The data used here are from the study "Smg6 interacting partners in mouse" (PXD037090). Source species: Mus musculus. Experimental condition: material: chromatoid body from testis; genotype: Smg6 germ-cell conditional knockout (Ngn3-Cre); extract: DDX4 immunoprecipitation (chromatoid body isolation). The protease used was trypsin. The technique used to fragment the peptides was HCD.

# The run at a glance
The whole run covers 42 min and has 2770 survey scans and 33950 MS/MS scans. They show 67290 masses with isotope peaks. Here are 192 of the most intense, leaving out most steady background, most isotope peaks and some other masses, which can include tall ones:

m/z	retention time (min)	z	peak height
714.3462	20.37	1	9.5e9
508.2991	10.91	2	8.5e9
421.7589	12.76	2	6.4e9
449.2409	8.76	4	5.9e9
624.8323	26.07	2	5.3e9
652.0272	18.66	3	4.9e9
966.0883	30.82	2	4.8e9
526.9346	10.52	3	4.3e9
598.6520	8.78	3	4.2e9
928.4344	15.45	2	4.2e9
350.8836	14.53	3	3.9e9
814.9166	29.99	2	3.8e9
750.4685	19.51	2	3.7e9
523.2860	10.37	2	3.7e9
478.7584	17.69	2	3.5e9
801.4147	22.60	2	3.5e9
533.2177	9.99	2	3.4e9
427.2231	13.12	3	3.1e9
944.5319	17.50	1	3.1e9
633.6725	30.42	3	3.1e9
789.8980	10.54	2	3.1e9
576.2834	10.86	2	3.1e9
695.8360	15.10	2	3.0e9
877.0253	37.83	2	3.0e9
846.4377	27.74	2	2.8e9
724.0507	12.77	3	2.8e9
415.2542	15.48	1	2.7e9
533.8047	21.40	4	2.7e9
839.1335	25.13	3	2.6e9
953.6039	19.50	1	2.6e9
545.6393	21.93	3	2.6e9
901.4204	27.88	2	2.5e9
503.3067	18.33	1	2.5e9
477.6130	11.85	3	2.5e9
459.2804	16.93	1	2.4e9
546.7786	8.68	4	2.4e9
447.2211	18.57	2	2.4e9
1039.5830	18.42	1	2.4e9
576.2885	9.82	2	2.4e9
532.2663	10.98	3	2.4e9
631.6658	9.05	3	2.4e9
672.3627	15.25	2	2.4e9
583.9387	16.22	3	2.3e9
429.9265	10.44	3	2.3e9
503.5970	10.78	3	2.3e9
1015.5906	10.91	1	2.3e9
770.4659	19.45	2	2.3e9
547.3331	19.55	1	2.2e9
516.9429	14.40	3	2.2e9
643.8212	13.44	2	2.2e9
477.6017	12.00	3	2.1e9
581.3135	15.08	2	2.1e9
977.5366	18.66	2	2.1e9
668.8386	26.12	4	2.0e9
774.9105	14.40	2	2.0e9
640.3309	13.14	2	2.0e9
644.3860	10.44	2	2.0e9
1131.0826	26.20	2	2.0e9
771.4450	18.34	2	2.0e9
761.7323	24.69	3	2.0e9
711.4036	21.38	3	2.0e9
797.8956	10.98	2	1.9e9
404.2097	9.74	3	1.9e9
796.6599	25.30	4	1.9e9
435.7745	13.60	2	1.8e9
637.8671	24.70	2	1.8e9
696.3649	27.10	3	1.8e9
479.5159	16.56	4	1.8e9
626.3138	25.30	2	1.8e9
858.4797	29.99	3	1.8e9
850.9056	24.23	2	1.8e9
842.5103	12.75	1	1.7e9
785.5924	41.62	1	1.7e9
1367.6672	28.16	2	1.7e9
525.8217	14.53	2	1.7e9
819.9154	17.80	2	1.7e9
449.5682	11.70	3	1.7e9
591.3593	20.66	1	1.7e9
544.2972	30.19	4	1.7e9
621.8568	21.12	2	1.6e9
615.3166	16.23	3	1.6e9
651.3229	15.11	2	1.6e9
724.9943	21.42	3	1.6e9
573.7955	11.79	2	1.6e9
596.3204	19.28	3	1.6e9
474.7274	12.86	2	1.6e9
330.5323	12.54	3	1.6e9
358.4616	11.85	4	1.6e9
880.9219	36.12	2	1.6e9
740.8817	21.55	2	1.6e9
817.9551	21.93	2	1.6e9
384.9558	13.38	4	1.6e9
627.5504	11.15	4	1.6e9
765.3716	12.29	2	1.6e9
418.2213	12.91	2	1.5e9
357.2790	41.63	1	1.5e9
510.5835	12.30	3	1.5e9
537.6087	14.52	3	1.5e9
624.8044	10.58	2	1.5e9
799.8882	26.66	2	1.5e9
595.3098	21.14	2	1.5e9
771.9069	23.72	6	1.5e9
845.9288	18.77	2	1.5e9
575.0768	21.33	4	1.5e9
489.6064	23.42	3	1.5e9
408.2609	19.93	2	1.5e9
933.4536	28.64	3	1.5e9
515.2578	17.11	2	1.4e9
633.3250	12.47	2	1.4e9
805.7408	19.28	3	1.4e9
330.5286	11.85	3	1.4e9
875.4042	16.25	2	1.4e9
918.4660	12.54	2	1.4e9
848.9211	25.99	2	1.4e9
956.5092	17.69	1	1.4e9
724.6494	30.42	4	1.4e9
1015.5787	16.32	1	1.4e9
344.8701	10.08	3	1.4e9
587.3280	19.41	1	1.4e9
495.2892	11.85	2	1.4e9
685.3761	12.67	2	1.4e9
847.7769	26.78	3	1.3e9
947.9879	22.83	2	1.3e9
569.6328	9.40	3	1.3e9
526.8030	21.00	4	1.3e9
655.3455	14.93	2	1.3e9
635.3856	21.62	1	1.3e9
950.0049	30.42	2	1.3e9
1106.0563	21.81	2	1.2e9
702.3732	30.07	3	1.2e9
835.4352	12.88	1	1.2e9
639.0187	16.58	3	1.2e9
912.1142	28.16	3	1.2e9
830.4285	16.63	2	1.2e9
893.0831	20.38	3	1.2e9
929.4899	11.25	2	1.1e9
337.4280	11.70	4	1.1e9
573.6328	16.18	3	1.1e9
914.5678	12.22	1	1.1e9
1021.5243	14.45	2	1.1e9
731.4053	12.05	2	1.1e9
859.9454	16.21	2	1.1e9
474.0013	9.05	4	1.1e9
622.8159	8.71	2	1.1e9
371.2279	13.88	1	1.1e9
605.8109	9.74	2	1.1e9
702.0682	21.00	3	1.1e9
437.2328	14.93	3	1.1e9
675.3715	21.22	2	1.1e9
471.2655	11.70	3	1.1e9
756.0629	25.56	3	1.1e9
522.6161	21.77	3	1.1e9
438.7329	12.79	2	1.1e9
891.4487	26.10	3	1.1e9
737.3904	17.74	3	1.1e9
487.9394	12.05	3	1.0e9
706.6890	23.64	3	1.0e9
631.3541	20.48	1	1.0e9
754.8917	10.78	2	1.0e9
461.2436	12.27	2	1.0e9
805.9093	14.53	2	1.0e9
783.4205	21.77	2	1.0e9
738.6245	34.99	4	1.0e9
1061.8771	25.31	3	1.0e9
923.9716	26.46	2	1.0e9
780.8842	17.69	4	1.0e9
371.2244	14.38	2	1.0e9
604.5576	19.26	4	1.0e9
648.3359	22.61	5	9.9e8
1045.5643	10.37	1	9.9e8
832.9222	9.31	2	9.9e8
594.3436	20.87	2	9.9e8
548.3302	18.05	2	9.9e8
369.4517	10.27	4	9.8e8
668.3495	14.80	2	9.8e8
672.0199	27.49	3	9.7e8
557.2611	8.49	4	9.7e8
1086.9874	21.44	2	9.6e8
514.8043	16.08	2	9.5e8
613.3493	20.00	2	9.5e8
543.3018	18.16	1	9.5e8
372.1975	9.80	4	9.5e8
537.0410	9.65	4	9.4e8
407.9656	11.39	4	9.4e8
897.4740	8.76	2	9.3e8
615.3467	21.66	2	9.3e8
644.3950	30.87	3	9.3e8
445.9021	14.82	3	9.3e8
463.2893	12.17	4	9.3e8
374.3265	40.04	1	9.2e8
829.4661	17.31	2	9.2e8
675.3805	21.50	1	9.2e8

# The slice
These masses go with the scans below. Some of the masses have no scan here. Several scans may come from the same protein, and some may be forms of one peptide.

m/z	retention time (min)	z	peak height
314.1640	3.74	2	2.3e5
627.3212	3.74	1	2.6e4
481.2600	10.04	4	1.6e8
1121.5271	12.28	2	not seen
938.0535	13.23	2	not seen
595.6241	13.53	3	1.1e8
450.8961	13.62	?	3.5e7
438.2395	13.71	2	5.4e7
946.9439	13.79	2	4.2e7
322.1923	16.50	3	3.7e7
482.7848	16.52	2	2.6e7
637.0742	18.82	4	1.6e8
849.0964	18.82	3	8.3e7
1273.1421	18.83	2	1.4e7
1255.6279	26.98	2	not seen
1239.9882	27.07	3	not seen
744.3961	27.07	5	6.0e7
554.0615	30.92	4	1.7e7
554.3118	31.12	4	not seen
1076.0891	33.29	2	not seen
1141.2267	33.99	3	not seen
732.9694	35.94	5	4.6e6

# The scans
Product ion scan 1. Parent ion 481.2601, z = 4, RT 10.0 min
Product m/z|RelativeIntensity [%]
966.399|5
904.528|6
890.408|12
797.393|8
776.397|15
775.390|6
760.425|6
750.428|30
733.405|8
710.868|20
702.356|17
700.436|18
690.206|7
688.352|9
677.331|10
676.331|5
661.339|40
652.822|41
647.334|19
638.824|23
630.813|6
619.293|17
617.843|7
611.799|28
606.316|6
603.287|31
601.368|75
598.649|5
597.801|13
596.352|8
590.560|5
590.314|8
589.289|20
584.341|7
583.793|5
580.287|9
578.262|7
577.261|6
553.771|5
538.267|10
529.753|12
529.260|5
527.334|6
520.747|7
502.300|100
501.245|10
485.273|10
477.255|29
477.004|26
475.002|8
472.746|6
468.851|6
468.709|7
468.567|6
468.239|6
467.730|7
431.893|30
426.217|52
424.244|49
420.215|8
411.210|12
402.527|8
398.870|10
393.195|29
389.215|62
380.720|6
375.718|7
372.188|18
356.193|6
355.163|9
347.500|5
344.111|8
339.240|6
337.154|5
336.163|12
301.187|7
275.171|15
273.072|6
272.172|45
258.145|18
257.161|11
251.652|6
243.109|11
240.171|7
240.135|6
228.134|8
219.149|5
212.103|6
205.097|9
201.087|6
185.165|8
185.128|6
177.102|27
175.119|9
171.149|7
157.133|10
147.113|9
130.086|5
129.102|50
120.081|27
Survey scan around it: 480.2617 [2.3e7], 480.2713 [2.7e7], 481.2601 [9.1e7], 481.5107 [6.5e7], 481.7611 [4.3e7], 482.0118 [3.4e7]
Peak labels: -
Shortlist: no reliable match

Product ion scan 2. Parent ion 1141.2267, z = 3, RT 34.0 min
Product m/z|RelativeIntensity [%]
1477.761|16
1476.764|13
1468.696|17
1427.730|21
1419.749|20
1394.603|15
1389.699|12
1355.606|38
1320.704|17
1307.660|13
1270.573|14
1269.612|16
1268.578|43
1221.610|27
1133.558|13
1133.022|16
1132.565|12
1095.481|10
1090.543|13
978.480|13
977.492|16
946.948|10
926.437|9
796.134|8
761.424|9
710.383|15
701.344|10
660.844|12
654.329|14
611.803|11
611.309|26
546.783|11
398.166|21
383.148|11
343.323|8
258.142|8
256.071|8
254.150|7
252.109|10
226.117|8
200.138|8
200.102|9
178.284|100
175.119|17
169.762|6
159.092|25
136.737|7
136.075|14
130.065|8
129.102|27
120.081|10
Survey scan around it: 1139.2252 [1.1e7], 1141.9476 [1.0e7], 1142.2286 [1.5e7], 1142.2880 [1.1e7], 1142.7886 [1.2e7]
Peak labels:
120.081 Imm-F
129.102 y_1-H2O
136.075 Imm-Y
159.092 Imm-W
546.783 b_10^2+
611.309 b_11^2+
654.329 y_5
660.844 b_12^2+
710.383 b_6
977.492 b_17^2+
1221.610 b_11
1268.578 y_11
1269.612 b_23^2+
1355.606 y_12
1419.749 b_13
1468.696 y_13
1476.764 b_14
1477.761 b_14 iso1
Shortlist:
  DIPRVEPDVAEVVGYQWLSPSEATEC(cam)FLSK (90%)
Protein: Acyl-coenzyme A diphosphatase NUDT19 (Nudt19, P11930)

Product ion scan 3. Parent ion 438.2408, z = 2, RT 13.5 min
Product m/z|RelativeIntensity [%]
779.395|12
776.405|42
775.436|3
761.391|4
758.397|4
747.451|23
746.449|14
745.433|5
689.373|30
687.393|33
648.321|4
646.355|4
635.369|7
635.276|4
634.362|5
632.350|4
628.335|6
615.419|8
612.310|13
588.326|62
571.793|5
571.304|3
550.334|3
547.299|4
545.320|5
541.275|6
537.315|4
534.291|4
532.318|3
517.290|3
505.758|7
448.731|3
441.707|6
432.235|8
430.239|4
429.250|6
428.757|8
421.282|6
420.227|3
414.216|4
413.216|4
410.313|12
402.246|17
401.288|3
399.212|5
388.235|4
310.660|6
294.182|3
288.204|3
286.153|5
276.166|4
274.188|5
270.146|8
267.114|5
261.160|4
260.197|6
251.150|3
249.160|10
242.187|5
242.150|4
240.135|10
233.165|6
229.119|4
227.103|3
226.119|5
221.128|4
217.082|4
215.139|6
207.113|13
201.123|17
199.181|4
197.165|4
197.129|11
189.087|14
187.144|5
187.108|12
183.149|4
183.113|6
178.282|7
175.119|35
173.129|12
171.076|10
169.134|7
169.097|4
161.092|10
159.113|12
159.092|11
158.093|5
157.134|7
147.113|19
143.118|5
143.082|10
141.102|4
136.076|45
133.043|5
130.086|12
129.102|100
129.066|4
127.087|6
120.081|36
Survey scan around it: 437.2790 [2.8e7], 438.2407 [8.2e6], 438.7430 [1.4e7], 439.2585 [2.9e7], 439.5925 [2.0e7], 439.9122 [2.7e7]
Peak labels:
158.093 y_1-NH3
159.092 Imm-W
159.113 a_2
169.097 b_2-H2O
175.119 y_1
187.108 b_2
226.119 b_3-H2O
432.235 y_3
545.320 y_4
632.350 y_5
689.373 y_6
758.397 y_7-H2O
776.405 y_7
Shortlist:
  VSGSLAWR (95%)
Protein: Peptide-N(4)-(N-acetyl-beta-glucosaminyl)asparagine amidase (Ngly1, Q9JI78)

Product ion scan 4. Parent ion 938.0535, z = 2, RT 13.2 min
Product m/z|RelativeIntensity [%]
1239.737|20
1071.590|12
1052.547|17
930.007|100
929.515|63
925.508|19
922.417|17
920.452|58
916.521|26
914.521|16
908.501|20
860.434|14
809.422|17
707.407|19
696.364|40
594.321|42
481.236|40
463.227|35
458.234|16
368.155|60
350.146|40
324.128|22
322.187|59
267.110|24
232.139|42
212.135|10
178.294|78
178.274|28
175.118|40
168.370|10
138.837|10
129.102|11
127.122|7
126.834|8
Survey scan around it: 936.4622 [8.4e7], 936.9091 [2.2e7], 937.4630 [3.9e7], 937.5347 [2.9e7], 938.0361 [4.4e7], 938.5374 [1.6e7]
Peak labels:
175.118 y_1
594.321 b_5
707.407 b_6
Shortlist:
  LFYLGIRQVSKPLANR (55%)
  another sequence or form (45%)
Protein: Optic atrophy 3 protein homolog (Opa3, Q505D7), if the peptide is right

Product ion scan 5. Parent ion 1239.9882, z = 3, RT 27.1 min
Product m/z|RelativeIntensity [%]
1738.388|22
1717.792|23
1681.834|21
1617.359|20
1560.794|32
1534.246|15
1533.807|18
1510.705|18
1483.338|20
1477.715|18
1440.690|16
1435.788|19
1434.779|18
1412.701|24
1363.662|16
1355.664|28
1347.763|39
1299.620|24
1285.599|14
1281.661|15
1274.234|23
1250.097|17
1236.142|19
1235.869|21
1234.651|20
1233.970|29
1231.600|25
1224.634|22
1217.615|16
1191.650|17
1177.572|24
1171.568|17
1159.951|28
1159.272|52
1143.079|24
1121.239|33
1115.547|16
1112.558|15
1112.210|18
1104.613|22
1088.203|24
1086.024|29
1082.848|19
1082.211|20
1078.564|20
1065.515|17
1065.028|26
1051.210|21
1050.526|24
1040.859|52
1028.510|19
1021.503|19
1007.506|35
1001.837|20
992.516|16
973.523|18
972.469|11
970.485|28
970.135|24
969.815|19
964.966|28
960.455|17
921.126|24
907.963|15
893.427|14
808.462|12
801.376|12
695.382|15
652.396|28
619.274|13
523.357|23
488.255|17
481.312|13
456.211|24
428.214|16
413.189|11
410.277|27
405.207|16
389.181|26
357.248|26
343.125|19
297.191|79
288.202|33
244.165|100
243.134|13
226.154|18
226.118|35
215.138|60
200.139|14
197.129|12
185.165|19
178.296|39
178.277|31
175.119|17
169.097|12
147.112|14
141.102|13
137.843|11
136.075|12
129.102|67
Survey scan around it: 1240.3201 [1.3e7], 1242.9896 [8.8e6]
Peak labels:
129.102 y_1-H2O
147.112 y_1
215.138 a_2
226.154 y_2-H2O
243.134 b_2
244.165 y_2
357.248 y_3
652.396 b_6
1028.510 b_17^2+
1086.024 b_18^2+
1159.272 y_30^3+
1177.572 b_20-NH3^2+
1233.970 p-H2O^3+
1281.661 y_22^2+
1347.763 y_12
1434.779 y_13
1435.788 y_13 iso1
1738.388 y_30^2+
Shortlist:
  EIPAKIIFEDDRC(cam)LAFHDISPQAPTHFLVIPK (90%)
Protein: Adenosine 5'-monophosphoramidase HINT1 (Hint1, P70349)

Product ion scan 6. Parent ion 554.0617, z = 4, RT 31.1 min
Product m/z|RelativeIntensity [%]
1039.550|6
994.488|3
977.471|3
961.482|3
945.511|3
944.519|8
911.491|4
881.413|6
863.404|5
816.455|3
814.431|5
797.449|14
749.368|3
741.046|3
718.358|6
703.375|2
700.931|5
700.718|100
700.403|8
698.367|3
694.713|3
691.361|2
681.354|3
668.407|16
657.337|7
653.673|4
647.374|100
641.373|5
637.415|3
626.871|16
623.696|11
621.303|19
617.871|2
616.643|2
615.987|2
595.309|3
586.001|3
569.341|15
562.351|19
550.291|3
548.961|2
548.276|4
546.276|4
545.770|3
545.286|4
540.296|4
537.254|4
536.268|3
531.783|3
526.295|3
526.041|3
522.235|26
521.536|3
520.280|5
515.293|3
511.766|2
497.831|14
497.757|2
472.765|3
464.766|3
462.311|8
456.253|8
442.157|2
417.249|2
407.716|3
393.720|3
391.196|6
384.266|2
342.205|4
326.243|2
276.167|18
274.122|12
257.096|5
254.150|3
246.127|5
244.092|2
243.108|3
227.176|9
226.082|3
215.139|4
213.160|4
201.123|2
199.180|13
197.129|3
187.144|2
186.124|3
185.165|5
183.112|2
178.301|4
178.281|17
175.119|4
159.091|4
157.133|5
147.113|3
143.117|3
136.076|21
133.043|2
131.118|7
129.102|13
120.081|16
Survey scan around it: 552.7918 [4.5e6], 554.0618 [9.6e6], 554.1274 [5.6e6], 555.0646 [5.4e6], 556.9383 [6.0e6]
Peak labels:
120.081 Imm-F
133.043 Imm-C(cam)
175.119 y_1
185.165 internal-VL-CO
199.180 internal-LL-CO
213.160 internal-VL
227.176 internal-LL
246.127 a_2
274.122 b_2
326.243 internal-VLL
384.266 y_6^2+
407.716 b_7^2+
462.311 y_8^2+
497.831 y_9^2+
537.254 b_9-NH3^2+
545.770 b_9^2+
546.276 b_9^2+ iso1
562.351 y_10^2+
586.001 y_15^3+
617.871 y_11-H2O^2+
623.696 y_16^3+
626.871 y_11^2+
637.415 y_5-NH3
647.374 y_17^3+
700.403 y_12^2+
700.718 y_18^3+
814.431 b_7
Shortlist:
  IC(cam)AIREAFEEAGVLLLRPR (99%)
Protein: Acyl-coenzyme A diphosphatase NUDT19 (Nudt19, P11930)
Looks chimeric with: IRADIVENQVMDTR [z=3] - y_2 276.167, y_3 391.196, b_4 456.253, y_4 522.235, b_5 569.341, y_5 621.303, b_6 668.407, b_7 797.449, y_7 863.404, b_8 911.491, b_9 1039.550

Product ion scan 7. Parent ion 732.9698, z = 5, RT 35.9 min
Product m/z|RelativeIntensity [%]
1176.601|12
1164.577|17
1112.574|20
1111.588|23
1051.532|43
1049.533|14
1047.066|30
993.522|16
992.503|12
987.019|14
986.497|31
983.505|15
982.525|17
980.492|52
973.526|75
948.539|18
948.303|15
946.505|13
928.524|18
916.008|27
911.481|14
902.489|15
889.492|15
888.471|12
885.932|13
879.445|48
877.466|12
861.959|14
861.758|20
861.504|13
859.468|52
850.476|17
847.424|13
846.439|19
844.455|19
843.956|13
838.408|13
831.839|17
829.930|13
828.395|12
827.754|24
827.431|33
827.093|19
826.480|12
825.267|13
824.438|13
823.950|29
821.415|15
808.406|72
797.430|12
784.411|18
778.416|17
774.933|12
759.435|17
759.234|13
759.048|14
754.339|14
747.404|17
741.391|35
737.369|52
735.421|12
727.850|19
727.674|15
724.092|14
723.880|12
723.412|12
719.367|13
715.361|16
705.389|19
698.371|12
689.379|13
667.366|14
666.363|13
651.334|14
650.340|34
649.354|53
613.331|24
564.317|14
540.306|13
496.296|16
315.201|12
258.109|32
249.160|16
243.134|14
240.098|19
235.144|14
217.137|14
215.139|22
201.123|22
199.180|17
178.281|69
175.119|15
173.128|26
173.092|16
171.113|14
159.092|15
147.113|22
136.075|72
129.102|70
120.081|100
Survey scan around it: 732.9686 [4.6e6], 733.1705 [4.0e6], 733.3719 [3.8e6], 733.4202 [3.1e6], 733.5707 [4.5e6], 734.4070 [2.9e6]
Peak labels: -
Shortlist: unknown

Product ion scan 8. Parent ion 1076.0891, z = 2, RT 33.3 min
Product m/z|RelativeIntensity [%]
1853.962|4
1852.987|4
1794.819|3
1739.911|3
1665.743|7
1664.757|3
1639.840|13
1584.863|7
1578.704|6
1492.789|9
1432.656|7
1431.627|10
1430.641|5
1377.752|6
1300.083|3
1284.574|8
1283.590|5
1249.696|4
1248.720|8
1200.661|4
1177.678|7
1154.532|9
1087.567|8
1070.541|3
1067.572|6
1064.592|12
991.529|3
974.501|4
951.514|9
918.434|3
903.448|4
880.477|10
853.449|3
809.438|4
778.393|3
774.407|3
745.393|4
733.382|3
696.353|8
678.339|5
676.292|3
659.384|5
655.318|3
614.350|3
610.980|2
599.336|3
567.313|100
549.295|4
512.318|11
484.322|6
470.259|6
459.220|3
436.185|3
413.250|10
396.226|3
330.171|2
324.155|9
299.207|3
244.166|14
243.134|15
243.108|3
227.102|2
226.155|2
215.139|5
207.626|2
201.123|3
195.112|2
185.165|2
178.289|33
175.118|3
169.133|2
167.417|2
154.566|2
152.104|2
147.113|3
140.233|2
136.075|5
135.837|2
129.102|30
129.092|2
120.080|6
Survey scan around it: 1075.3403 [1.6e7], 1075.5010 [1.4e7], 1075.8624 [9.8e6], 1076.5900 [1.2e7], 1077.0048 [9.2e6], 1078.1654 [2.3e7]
Peak labels:
120.080 Imm-F
129.102 y_1-H2O
147.113 y_1
195.112 internal-PP
215.139 internal-LE-CO
226.155 y_2-H2O
227.102 internal-EP
243.134 internal-LE
244.166 y_2
299.207 b_3
324.155 internal-EPP
396.226 b_4-NH3
413.250 b_4
470.259 y_4
484.322 a_5
512.318 b_5
549.295 y_5-H2O
567.313 y_5
659.384 b_6
678.339 y_6-H2O
696.353 y_6
774.407 b_7
809.438 y_7
880.477 y_8
903.448 b_8
951.514 y_9
974.501 b_9
1064.592 y_10
1067.572 p-NH3^2+
1070.541 b_10-NH3
1087.567 b_10
1177.678 y_11
1200.661 b_11
1248.720 y_12
1377.752 y_13
1492.789 y_14
1584.863 b_15
1639.840 y_15
1852.987 y_17
Shortlist:
  GLKNVFDEAILAALEPPEPK (99%)
Protein: Cell division control protein 42 homolog (Cdc42, P60766)

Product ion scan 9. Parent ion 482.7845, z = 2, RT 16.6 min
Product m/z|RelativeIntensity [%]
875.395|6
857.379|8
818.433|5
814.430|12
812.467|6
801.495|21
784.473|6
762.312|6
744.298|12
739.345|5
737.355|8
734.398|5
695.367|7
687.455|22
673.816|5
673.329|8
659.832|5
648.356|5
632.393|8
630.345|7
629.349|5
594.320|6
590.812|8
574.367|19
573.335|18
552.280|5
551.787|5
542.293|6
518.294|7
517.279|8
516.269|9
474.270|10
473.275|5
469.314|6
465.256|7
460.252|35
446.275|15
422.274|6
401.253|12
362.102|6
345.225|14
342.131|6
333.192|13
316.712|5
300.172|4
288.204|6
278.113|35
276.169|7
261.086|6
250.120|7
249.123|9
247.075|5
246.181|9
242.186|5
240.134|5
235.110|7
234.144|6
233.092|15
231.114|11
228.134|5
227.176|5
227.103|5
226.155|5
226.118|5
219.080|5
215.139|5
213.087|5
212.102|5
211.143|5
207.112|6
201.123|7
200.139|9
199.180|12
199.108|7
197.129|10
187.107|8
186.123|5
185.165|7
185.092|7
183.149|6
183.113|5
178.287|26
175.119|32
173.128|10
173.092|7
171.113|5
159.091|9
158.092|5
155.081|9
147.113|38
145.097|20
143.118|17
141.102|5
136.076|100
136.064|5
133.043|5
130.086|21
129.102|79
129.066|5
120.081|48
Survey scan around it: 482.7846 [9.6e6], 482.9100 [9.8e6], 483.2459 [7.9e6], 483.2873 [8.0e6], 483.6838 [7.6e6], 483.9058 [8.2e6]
Peak labels:
129.102 y_1-H2O
130.086 y_1-NH3
136.076 Imm-Y
147.113 y_1
159.091 Imm-W
250.120 a_2
261.086 b_2-NH3
278.113 b_2
333.192 y_2
401.253 y_6^2+
446.275 y_3
469.314 internal-NIKL
474.270 p-NH3^2+
574.367 y_4
687.455 y_5
784.473 y_6-NH3
801.495 y_6
Shortlist:
  YNIKLWK (99%)
Protein: Serine/threonine-protein phosphatase PP1-gamma catalytic subunit (Ppp1cc, P63087) (or a close relative)
Looks chimeric with: EMDRETLIDVAR [z=3] - y_1 175.119, y_3 345.225, y_4 460.252, y_5 573.335, b_6 762.312, b_7 875.395

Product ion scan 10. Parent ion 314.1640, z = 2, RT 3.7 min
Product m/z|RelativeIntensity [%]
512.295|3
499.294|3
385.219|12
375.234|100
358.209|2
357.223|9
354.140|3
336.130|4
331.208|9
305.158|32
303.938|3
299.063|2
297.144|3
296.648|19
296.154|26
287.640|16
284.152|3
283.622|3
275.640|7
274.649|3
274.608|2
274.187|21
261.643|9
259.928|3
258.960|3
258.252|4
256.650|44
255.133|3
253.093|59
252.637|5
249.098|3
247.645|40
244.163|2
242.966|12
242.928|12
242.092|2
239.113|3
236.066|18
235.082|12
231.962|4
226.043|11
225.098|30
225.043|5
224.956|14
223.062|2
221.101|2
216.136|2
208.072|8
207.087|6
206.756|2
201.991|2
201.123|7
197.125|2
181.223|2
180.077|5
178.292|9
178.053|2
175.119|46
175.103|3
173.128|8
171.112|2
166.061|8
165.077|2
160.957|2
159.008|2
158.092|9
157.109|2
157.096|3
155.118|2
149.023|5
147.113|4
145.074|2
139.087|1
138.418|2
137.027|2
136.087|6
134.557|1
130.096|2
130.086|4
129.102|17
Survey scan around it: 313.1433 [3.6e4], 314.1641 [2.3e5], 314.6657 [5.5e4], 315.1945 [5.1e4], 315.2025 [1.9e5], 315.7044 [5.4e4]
Peak labels:
157.109 y_1-H2O
158.092 y_1-NH3
175.119 y_1
274.187 y_2
305.158 p-H2O^2+
331.208 y_3
336.130 b_5-H2O
354.140 b_5
Shortlist:
  (pyro)-QAGGGVR (85%)
  another sequence or form (15%)
Protein: Solute carrier family 12 member 2 (Slc12a2, P55012)

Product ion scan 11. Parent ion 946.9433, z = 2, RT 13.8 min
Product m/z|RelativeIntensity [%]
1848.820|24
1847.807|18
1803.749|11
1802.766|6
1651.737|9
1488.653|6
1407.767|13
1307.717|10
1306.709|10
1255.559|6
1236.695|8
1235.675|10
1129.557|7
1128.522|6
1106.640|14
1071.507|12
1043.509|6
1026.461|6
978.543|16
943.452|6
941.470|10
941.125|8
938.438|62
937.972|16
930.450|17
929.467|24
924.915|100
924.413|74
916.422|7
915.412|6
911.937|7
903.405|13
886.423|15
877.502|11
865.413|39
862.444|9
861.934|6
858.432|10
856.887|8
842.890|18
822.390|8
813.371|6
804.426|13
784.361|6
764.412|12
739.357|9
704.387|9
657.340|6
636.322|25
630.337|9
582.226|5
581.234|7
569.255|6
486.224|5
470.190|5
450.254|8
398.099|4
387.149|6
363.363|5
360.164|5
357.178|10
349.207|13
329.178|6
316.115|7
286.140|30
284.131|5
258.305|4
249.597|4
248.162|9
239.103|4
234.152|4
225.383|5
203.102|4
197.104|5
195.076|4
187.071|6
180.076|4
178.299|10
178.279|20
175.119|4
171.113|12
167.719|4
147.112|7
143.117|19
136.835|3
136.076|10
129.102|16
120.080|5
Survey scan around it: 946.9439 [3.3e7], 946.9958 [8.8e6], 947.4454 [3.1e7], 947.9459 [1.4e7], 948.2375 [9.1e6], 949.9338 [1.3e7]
Peak labels: -
Shortlist: no reliable match

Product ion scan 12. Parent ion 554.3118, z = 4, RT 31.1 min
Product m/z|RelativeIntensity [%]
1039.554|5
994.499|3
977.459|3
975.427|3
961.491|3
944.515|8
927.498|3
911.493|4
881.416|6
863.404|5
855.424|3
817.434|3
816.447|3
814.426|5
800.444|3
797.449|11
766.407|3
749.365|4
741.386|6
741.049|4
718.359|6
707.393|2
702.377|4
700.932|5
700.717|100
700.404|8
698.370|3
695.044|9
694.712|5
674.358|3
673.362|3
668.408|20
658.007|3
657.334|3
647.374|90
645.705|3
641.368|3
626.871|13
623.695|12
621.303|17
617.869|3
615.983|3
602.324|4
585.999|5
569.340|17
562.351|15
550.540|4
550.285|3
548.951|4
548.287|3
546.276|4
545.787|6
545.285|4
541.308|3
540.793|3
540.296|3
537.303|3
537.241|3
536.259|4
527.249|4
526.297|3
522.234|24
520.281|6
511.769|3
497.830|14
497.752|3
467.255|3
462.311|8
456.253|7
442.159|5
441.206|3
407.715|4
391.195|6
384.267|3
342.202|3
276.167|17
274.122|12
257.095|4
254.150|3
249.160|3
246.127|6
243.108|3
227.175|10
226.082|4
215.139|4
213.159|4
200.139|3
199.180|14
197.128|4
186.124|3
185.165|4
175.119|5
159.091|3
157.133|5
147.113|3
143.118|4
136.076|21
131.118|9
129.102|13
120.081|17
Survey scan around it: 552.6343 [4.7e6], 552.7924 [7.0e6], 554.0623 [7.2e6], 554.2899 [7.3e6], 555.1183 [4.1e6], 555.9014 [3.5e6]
Peak labels:
120.081 Imm-F
175.119 y_1
185.165 internal-VL-CO
199.180 internal-LL-CO
213.159 internal-VL
227.175 internal-LL
246.127 a_2
274.122 b_2
384.267 y_6^2+
407.715 b_7^2+
462.311 y_8^2+
497.830 y_9^2+
562.351 y_10^2+
585.999 y_15^3+
617.869 y_11-H2O^2+
623.695 y_16^3+
626.871 y_11^2+
647.374 y_17^3+
700.404 y_12^2+
700.717 y_18^3+
800.444 y_14^2+
814.426 b_7
961.491 b_8
Shortlist:
  IC(cam)AIREAFEEAGVLLLRPR selected as M+1 (99%)
Protein: Acyl-coenzyme A diphosphatase NUDT19 (Nudt19, P11930)

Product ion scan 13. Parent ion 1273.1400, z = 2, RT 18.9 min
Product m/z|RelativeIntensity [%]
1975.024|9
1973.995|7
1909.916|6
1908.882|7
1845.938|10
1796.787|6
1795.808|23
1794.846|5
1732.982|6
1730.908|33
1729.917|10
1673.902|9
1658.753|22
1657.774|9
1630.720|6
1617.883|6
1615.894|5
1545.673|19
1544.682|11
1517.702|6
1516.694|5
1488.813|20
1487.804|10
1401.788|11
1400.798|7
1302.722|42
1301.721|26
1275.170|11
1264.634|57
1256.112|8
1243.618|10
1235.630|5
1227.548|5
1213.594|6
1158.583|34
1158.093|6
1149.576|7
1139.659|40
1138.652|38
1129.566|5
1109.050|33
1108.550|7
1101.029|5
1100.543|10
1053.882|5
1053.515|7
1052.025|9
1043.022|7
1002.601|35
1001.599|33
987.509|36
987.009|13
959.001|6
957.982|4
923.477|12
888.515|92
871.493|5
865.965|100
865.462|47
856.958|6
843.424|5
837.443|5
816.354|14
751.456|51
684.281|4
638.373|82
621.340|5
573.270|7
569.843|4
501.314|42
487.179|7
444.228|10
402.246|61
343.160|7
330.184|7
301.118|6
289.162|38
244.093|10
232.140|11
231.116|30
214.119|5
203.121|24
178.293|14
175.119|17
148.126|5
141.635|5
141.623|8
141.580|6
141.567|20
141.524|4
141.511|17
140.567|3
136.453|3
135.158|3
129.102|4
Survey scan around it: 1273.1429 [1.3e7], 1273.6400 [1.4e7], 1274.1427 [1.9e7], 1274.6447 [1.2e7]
Peak labels:
175.119 y_1
203.121 a_2
214.119 internal-VN
231.116 b_2
232.140 y_2
244.093 internal-NE
289.162 y_3
330.184 b_3
343.160 internal-VNE
402.246 y_4
444.228 b_4
501.314 y_5
573.270 b_5
638.373 y_6
751.456 y_7
816.354 b_8
856.958 y_16-NH3^2+
865.462 y_16^2+
871.493 y_8-NH3
888.515 y_8
987.009 y_19^2+
1001.599 y_9
1002.601 y_9 iso1
1043.022 y_20-NH3^2+
1108.550 y_21^2+
1138.652 y_10
1139.659 y_10 iso1
1149.576 y_22-NH3^2+
1158.093 y_22^2+
1264.634 p-NH3^2+
1301.721 y_11
1400.798 y_12
1516.694 a_15
1517.702 a_15 iso1
1544.682 b_15
1545.673 b_15 iso1
1615.894 y_14
1657.774 b_16
1729.917 y_16
Shortlist:
  MVVNEGADGGQSVYHIHLHVLGGR (99%)
Protein: Adenosine 5'-monophosphoramidase HINT1 (Hint1, P70349)

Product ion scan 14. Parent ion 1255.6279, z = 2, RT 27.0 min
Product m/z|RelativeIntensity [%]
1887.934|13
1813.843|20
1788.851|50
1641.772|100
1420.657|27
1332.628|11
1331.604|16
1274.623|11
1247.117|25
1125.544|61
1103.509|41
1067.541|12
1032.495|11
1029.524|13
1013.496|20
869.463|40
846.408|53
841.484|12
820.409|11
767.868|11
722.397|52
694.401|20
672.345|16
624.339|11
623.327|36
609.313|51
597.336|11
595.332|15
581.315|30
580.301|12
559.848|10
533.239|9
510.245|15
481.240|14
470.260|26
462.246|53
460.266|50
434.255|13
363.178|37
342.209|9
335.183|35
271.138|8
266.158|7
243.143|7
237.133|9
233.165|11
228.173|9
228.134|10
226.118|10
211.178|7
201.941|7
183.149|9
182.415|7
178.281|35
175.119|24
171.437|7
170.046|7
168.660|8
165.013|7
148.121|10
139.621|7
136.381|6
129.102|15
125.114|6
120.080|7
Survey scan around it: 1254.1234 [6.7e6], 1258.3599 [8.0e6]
Peak labels:
120.080 Imm-F
175.119 y_1
226.118 internal-PGA
233.165 a_2
237.133 internal-HV
363.178 internal-PGAH
460.266 y_3
462.246 internal-PGAHV
581.315 b_12-H2O^2+
595.332 a_6
609.313 internal-PGAHVF
623.327 b_6
672.345 y_5
694.401 a_7
722.397 b_7
846.408 y_7
869.463 b_8
1103.509 y_10
1125.544 y_22^2+
1247.117 p-NH3^2+
1641.772 y_16
1788.851 y_17
1887.934 y_18
Shortlist:
  FLPGAHVFPGGVLDAADSSPDWVR (90%)
Protein: Acyl-coenzyme A diphosphatase NUDT19 (Nudt19, P11930)

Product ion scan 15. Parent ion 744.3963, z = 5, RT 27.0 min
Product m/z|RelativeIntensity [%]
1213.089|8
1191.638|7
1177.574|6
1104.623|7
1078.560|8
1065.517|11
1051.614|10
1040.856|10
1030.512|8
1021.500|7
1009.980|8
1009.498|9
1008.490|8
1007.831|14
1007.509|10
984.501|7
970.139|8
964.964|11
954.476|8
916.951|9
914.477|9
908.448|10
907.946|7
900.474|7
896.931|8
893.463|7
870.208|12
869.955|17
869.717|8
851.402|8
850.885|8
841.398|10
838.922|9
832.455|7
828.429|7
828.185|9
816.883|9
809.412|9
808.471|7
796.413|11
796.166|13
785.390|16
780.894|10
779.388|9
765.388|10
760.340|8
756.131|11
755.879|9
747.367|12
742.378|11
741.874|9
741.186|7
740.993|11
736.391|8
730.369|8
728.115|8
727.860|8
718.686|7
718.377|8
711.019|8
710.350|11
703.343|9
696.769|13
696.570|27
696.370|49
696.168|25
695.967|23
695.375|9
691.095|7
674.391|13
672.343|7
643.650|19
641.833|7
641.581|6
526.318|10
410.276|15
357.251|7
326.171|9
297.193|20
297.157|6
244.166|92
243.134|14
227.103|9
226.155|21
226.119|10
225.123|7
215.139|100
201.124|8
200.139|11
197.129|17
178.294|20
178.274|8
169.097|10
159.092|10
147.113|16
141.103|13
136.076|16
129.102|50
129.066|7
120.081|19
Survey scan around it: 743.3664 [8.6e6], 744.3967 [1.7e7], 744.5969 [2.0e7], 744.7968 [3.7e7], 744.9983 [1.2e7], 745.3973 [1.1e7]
The same neutral mass as scan 5, at another charge and at about the same time. Recurring here: that scan's b_2, y_1, y_2 and y_3.
Peak labels:
120.081 Imm-F
129.102 y_1-H2O
147.113 y_1
215.139 a_2
225.123 b_2-H2O
226.155 y_2-H2O
243.134 b_2
244.166 y_2
297.157 internal-PQA
297.193 internal-PAK
357.251 y_3
410.276 internal-IPAK
526.318 y_9^2+
674.391 y_12^2+
695.967 y_30^5+
696.168 y_30^5+ iso1
696.370 y_30^5+ iso2
696.570 y_30^5+ iso3
740.993 p-NH3^5+
785.390 b_13-H2O^2+
1177.574 b_20-NH3^2+
Shortlist:
  EIPAKIIFEDDRC(cam)LAFHDISPQAPTHFLVIPK (60%)
  another sequence or form (40%)
Protein: Adenosine 5'-monophosphoramidase HINT1 (Hint1, P70349), if the peptide is right

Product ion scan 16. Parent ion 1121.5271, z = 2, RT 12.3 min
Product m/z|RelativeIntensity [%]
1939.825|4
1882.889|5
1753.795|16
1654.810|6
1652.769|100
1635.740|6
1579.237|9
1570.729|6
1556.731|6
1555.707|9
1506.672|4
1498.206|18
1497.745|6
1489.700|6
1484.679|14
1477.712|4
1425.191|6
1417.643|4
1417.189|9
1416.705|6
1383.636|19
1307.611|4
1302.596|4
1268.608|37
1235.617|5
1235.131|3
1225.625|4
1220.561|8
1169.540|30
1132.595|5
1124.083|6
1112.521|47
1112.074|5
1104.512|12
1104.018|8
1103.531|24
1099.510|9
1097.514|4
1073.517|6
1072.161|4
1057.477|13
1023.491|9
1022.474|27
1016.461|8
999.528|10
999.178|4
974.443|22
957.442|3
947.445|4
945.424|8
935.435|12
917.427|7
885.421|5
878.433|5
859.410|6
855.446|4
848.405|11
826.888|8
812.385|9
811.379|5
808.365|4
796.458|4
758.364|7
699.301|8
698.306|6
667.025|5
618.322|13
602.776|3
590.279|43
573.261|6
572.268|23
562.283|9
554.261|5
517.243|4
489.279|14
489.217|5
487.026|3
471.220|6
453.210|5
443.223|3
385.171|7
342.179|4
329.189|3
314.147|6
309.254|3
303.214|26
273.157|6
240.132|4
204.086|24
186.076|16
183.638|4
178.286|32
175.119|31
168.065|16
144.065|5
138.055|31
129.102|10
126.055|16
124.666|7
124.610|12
Peak labels:
175.119 y_1
273.157 b_3
303.214 y_2
342.179 b_4-H2O
385.171 internal-PATD
471.220 b_5-H2O
489.279 y_4
562.283 a_6
572.268 b_6-H2O
573.261 b_6-NH3
590.279 b_6
618.322 y_5
758.364 b_8
826.888 y_15^2+
848.405 y_7
859.410 b_9
917.427 y_8-H2O
935.435 y_8
974.443 b_10
1022.474 y_9
1057.477 y_20^2+
1073.517 b_11
1112.521 p-H2O^2+
1169.540 y_10
1220.561 b_12
1268.608 y_11
1307.611 b_13
1383.636 y_12
1484.679 y_13
1555.707 y_14
1635.740 y_15-NH3
1652.769 y_15
1753.795 b_17
1882.889 y_17
1939.825 b_19
Shortlist:
  KGSSETPATDVFSSTEEGEKR (99%)
Protein: 26S proteasome non-ATPase regulatory subunit 12 (Psmd12, Q9D8W5)

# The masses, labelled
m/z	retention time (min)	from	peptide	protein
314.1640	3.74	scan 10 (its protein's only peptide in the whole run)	(pyro)-QAGGGVR	Slc12a2 (rests on one peptide)
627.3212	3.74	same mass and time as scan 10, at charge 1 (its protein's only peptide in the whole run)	(pyro)-QAGGGVR	Slc12a2 (rests on one peptide)
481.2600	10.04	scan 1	unassigned	-
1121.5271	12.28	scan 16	KGSSETPATDVFSSTEEGEKR	Psmd12
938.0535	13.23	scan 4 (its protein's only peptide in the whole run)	LFYLGIRQVSKPLANR (uncertain)	Opa3, if the peptide is right (rests on one peptide)
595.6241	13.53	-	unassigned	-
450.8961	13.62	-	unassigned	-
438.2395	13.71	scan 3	VSGSLAWR	Ngly1
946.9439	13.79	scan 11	unassigned	-
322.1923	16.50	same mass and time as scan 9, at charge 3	YNIKLWK	Ppp1cc (or a close relative)
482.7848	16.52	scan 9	YNIKLWK	Ppp1cc (or a close relative)
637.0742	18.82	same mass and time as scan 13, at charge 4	MVVNEGADGGQSVYHIHLHVLGGR	Hint1
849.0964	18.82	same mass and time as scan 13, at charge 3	MVVNEGADGGQSVYHIHLHVLGGR	Hint1
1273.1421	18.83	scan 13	MVVNEGADGGQSVYHIHLHVLGGR	Hint1
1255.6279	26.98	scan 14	FLPGAHVFPGGVLDAADSSPDWVR	Nudt19
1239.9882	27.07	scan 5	EIPAKIIFEDDRC(cam)LAFHDISPQAPTHFLVIPK	Hint1
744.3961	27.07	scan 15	EIPAKIIFEDDRC(cam)LAFHDISPQAPTHFLVIPK (uncertain)	Hint1, if the peptide is right
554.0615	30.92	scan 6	IC(cam)AIREAFEEAGVLLLRPR	Nudt19
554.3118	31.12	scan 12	IC(cam)AIREAFEEAGVLLLRPR selected as M+1	Nudt19
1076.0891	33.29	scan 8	GLKNVFDEAILAALEPPEPK	Cdc42
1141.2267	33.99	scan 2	DIPRVEPDVAEVVGYQWLSPSEATEC(cam)FLSK	Nudt19
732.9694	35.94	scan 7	unassigned	-

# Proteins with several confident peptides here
- Scans 2, 6, 12 and 14: 3 peptides of Acyl-coenzyme A diphosphatase NUDT19 (Nudt19, P11930). These scans cover residues 40-63, 107-125 and 202-231 of its 357 residues.
- Scans 5 and 13: 2 peptides of Adenosine 5'-monophosphoramidase HINT1 (Hint1, P70349). These scans cover residues 26-57 and 96-119 of its 126 residues. Scan 15 may belong here too.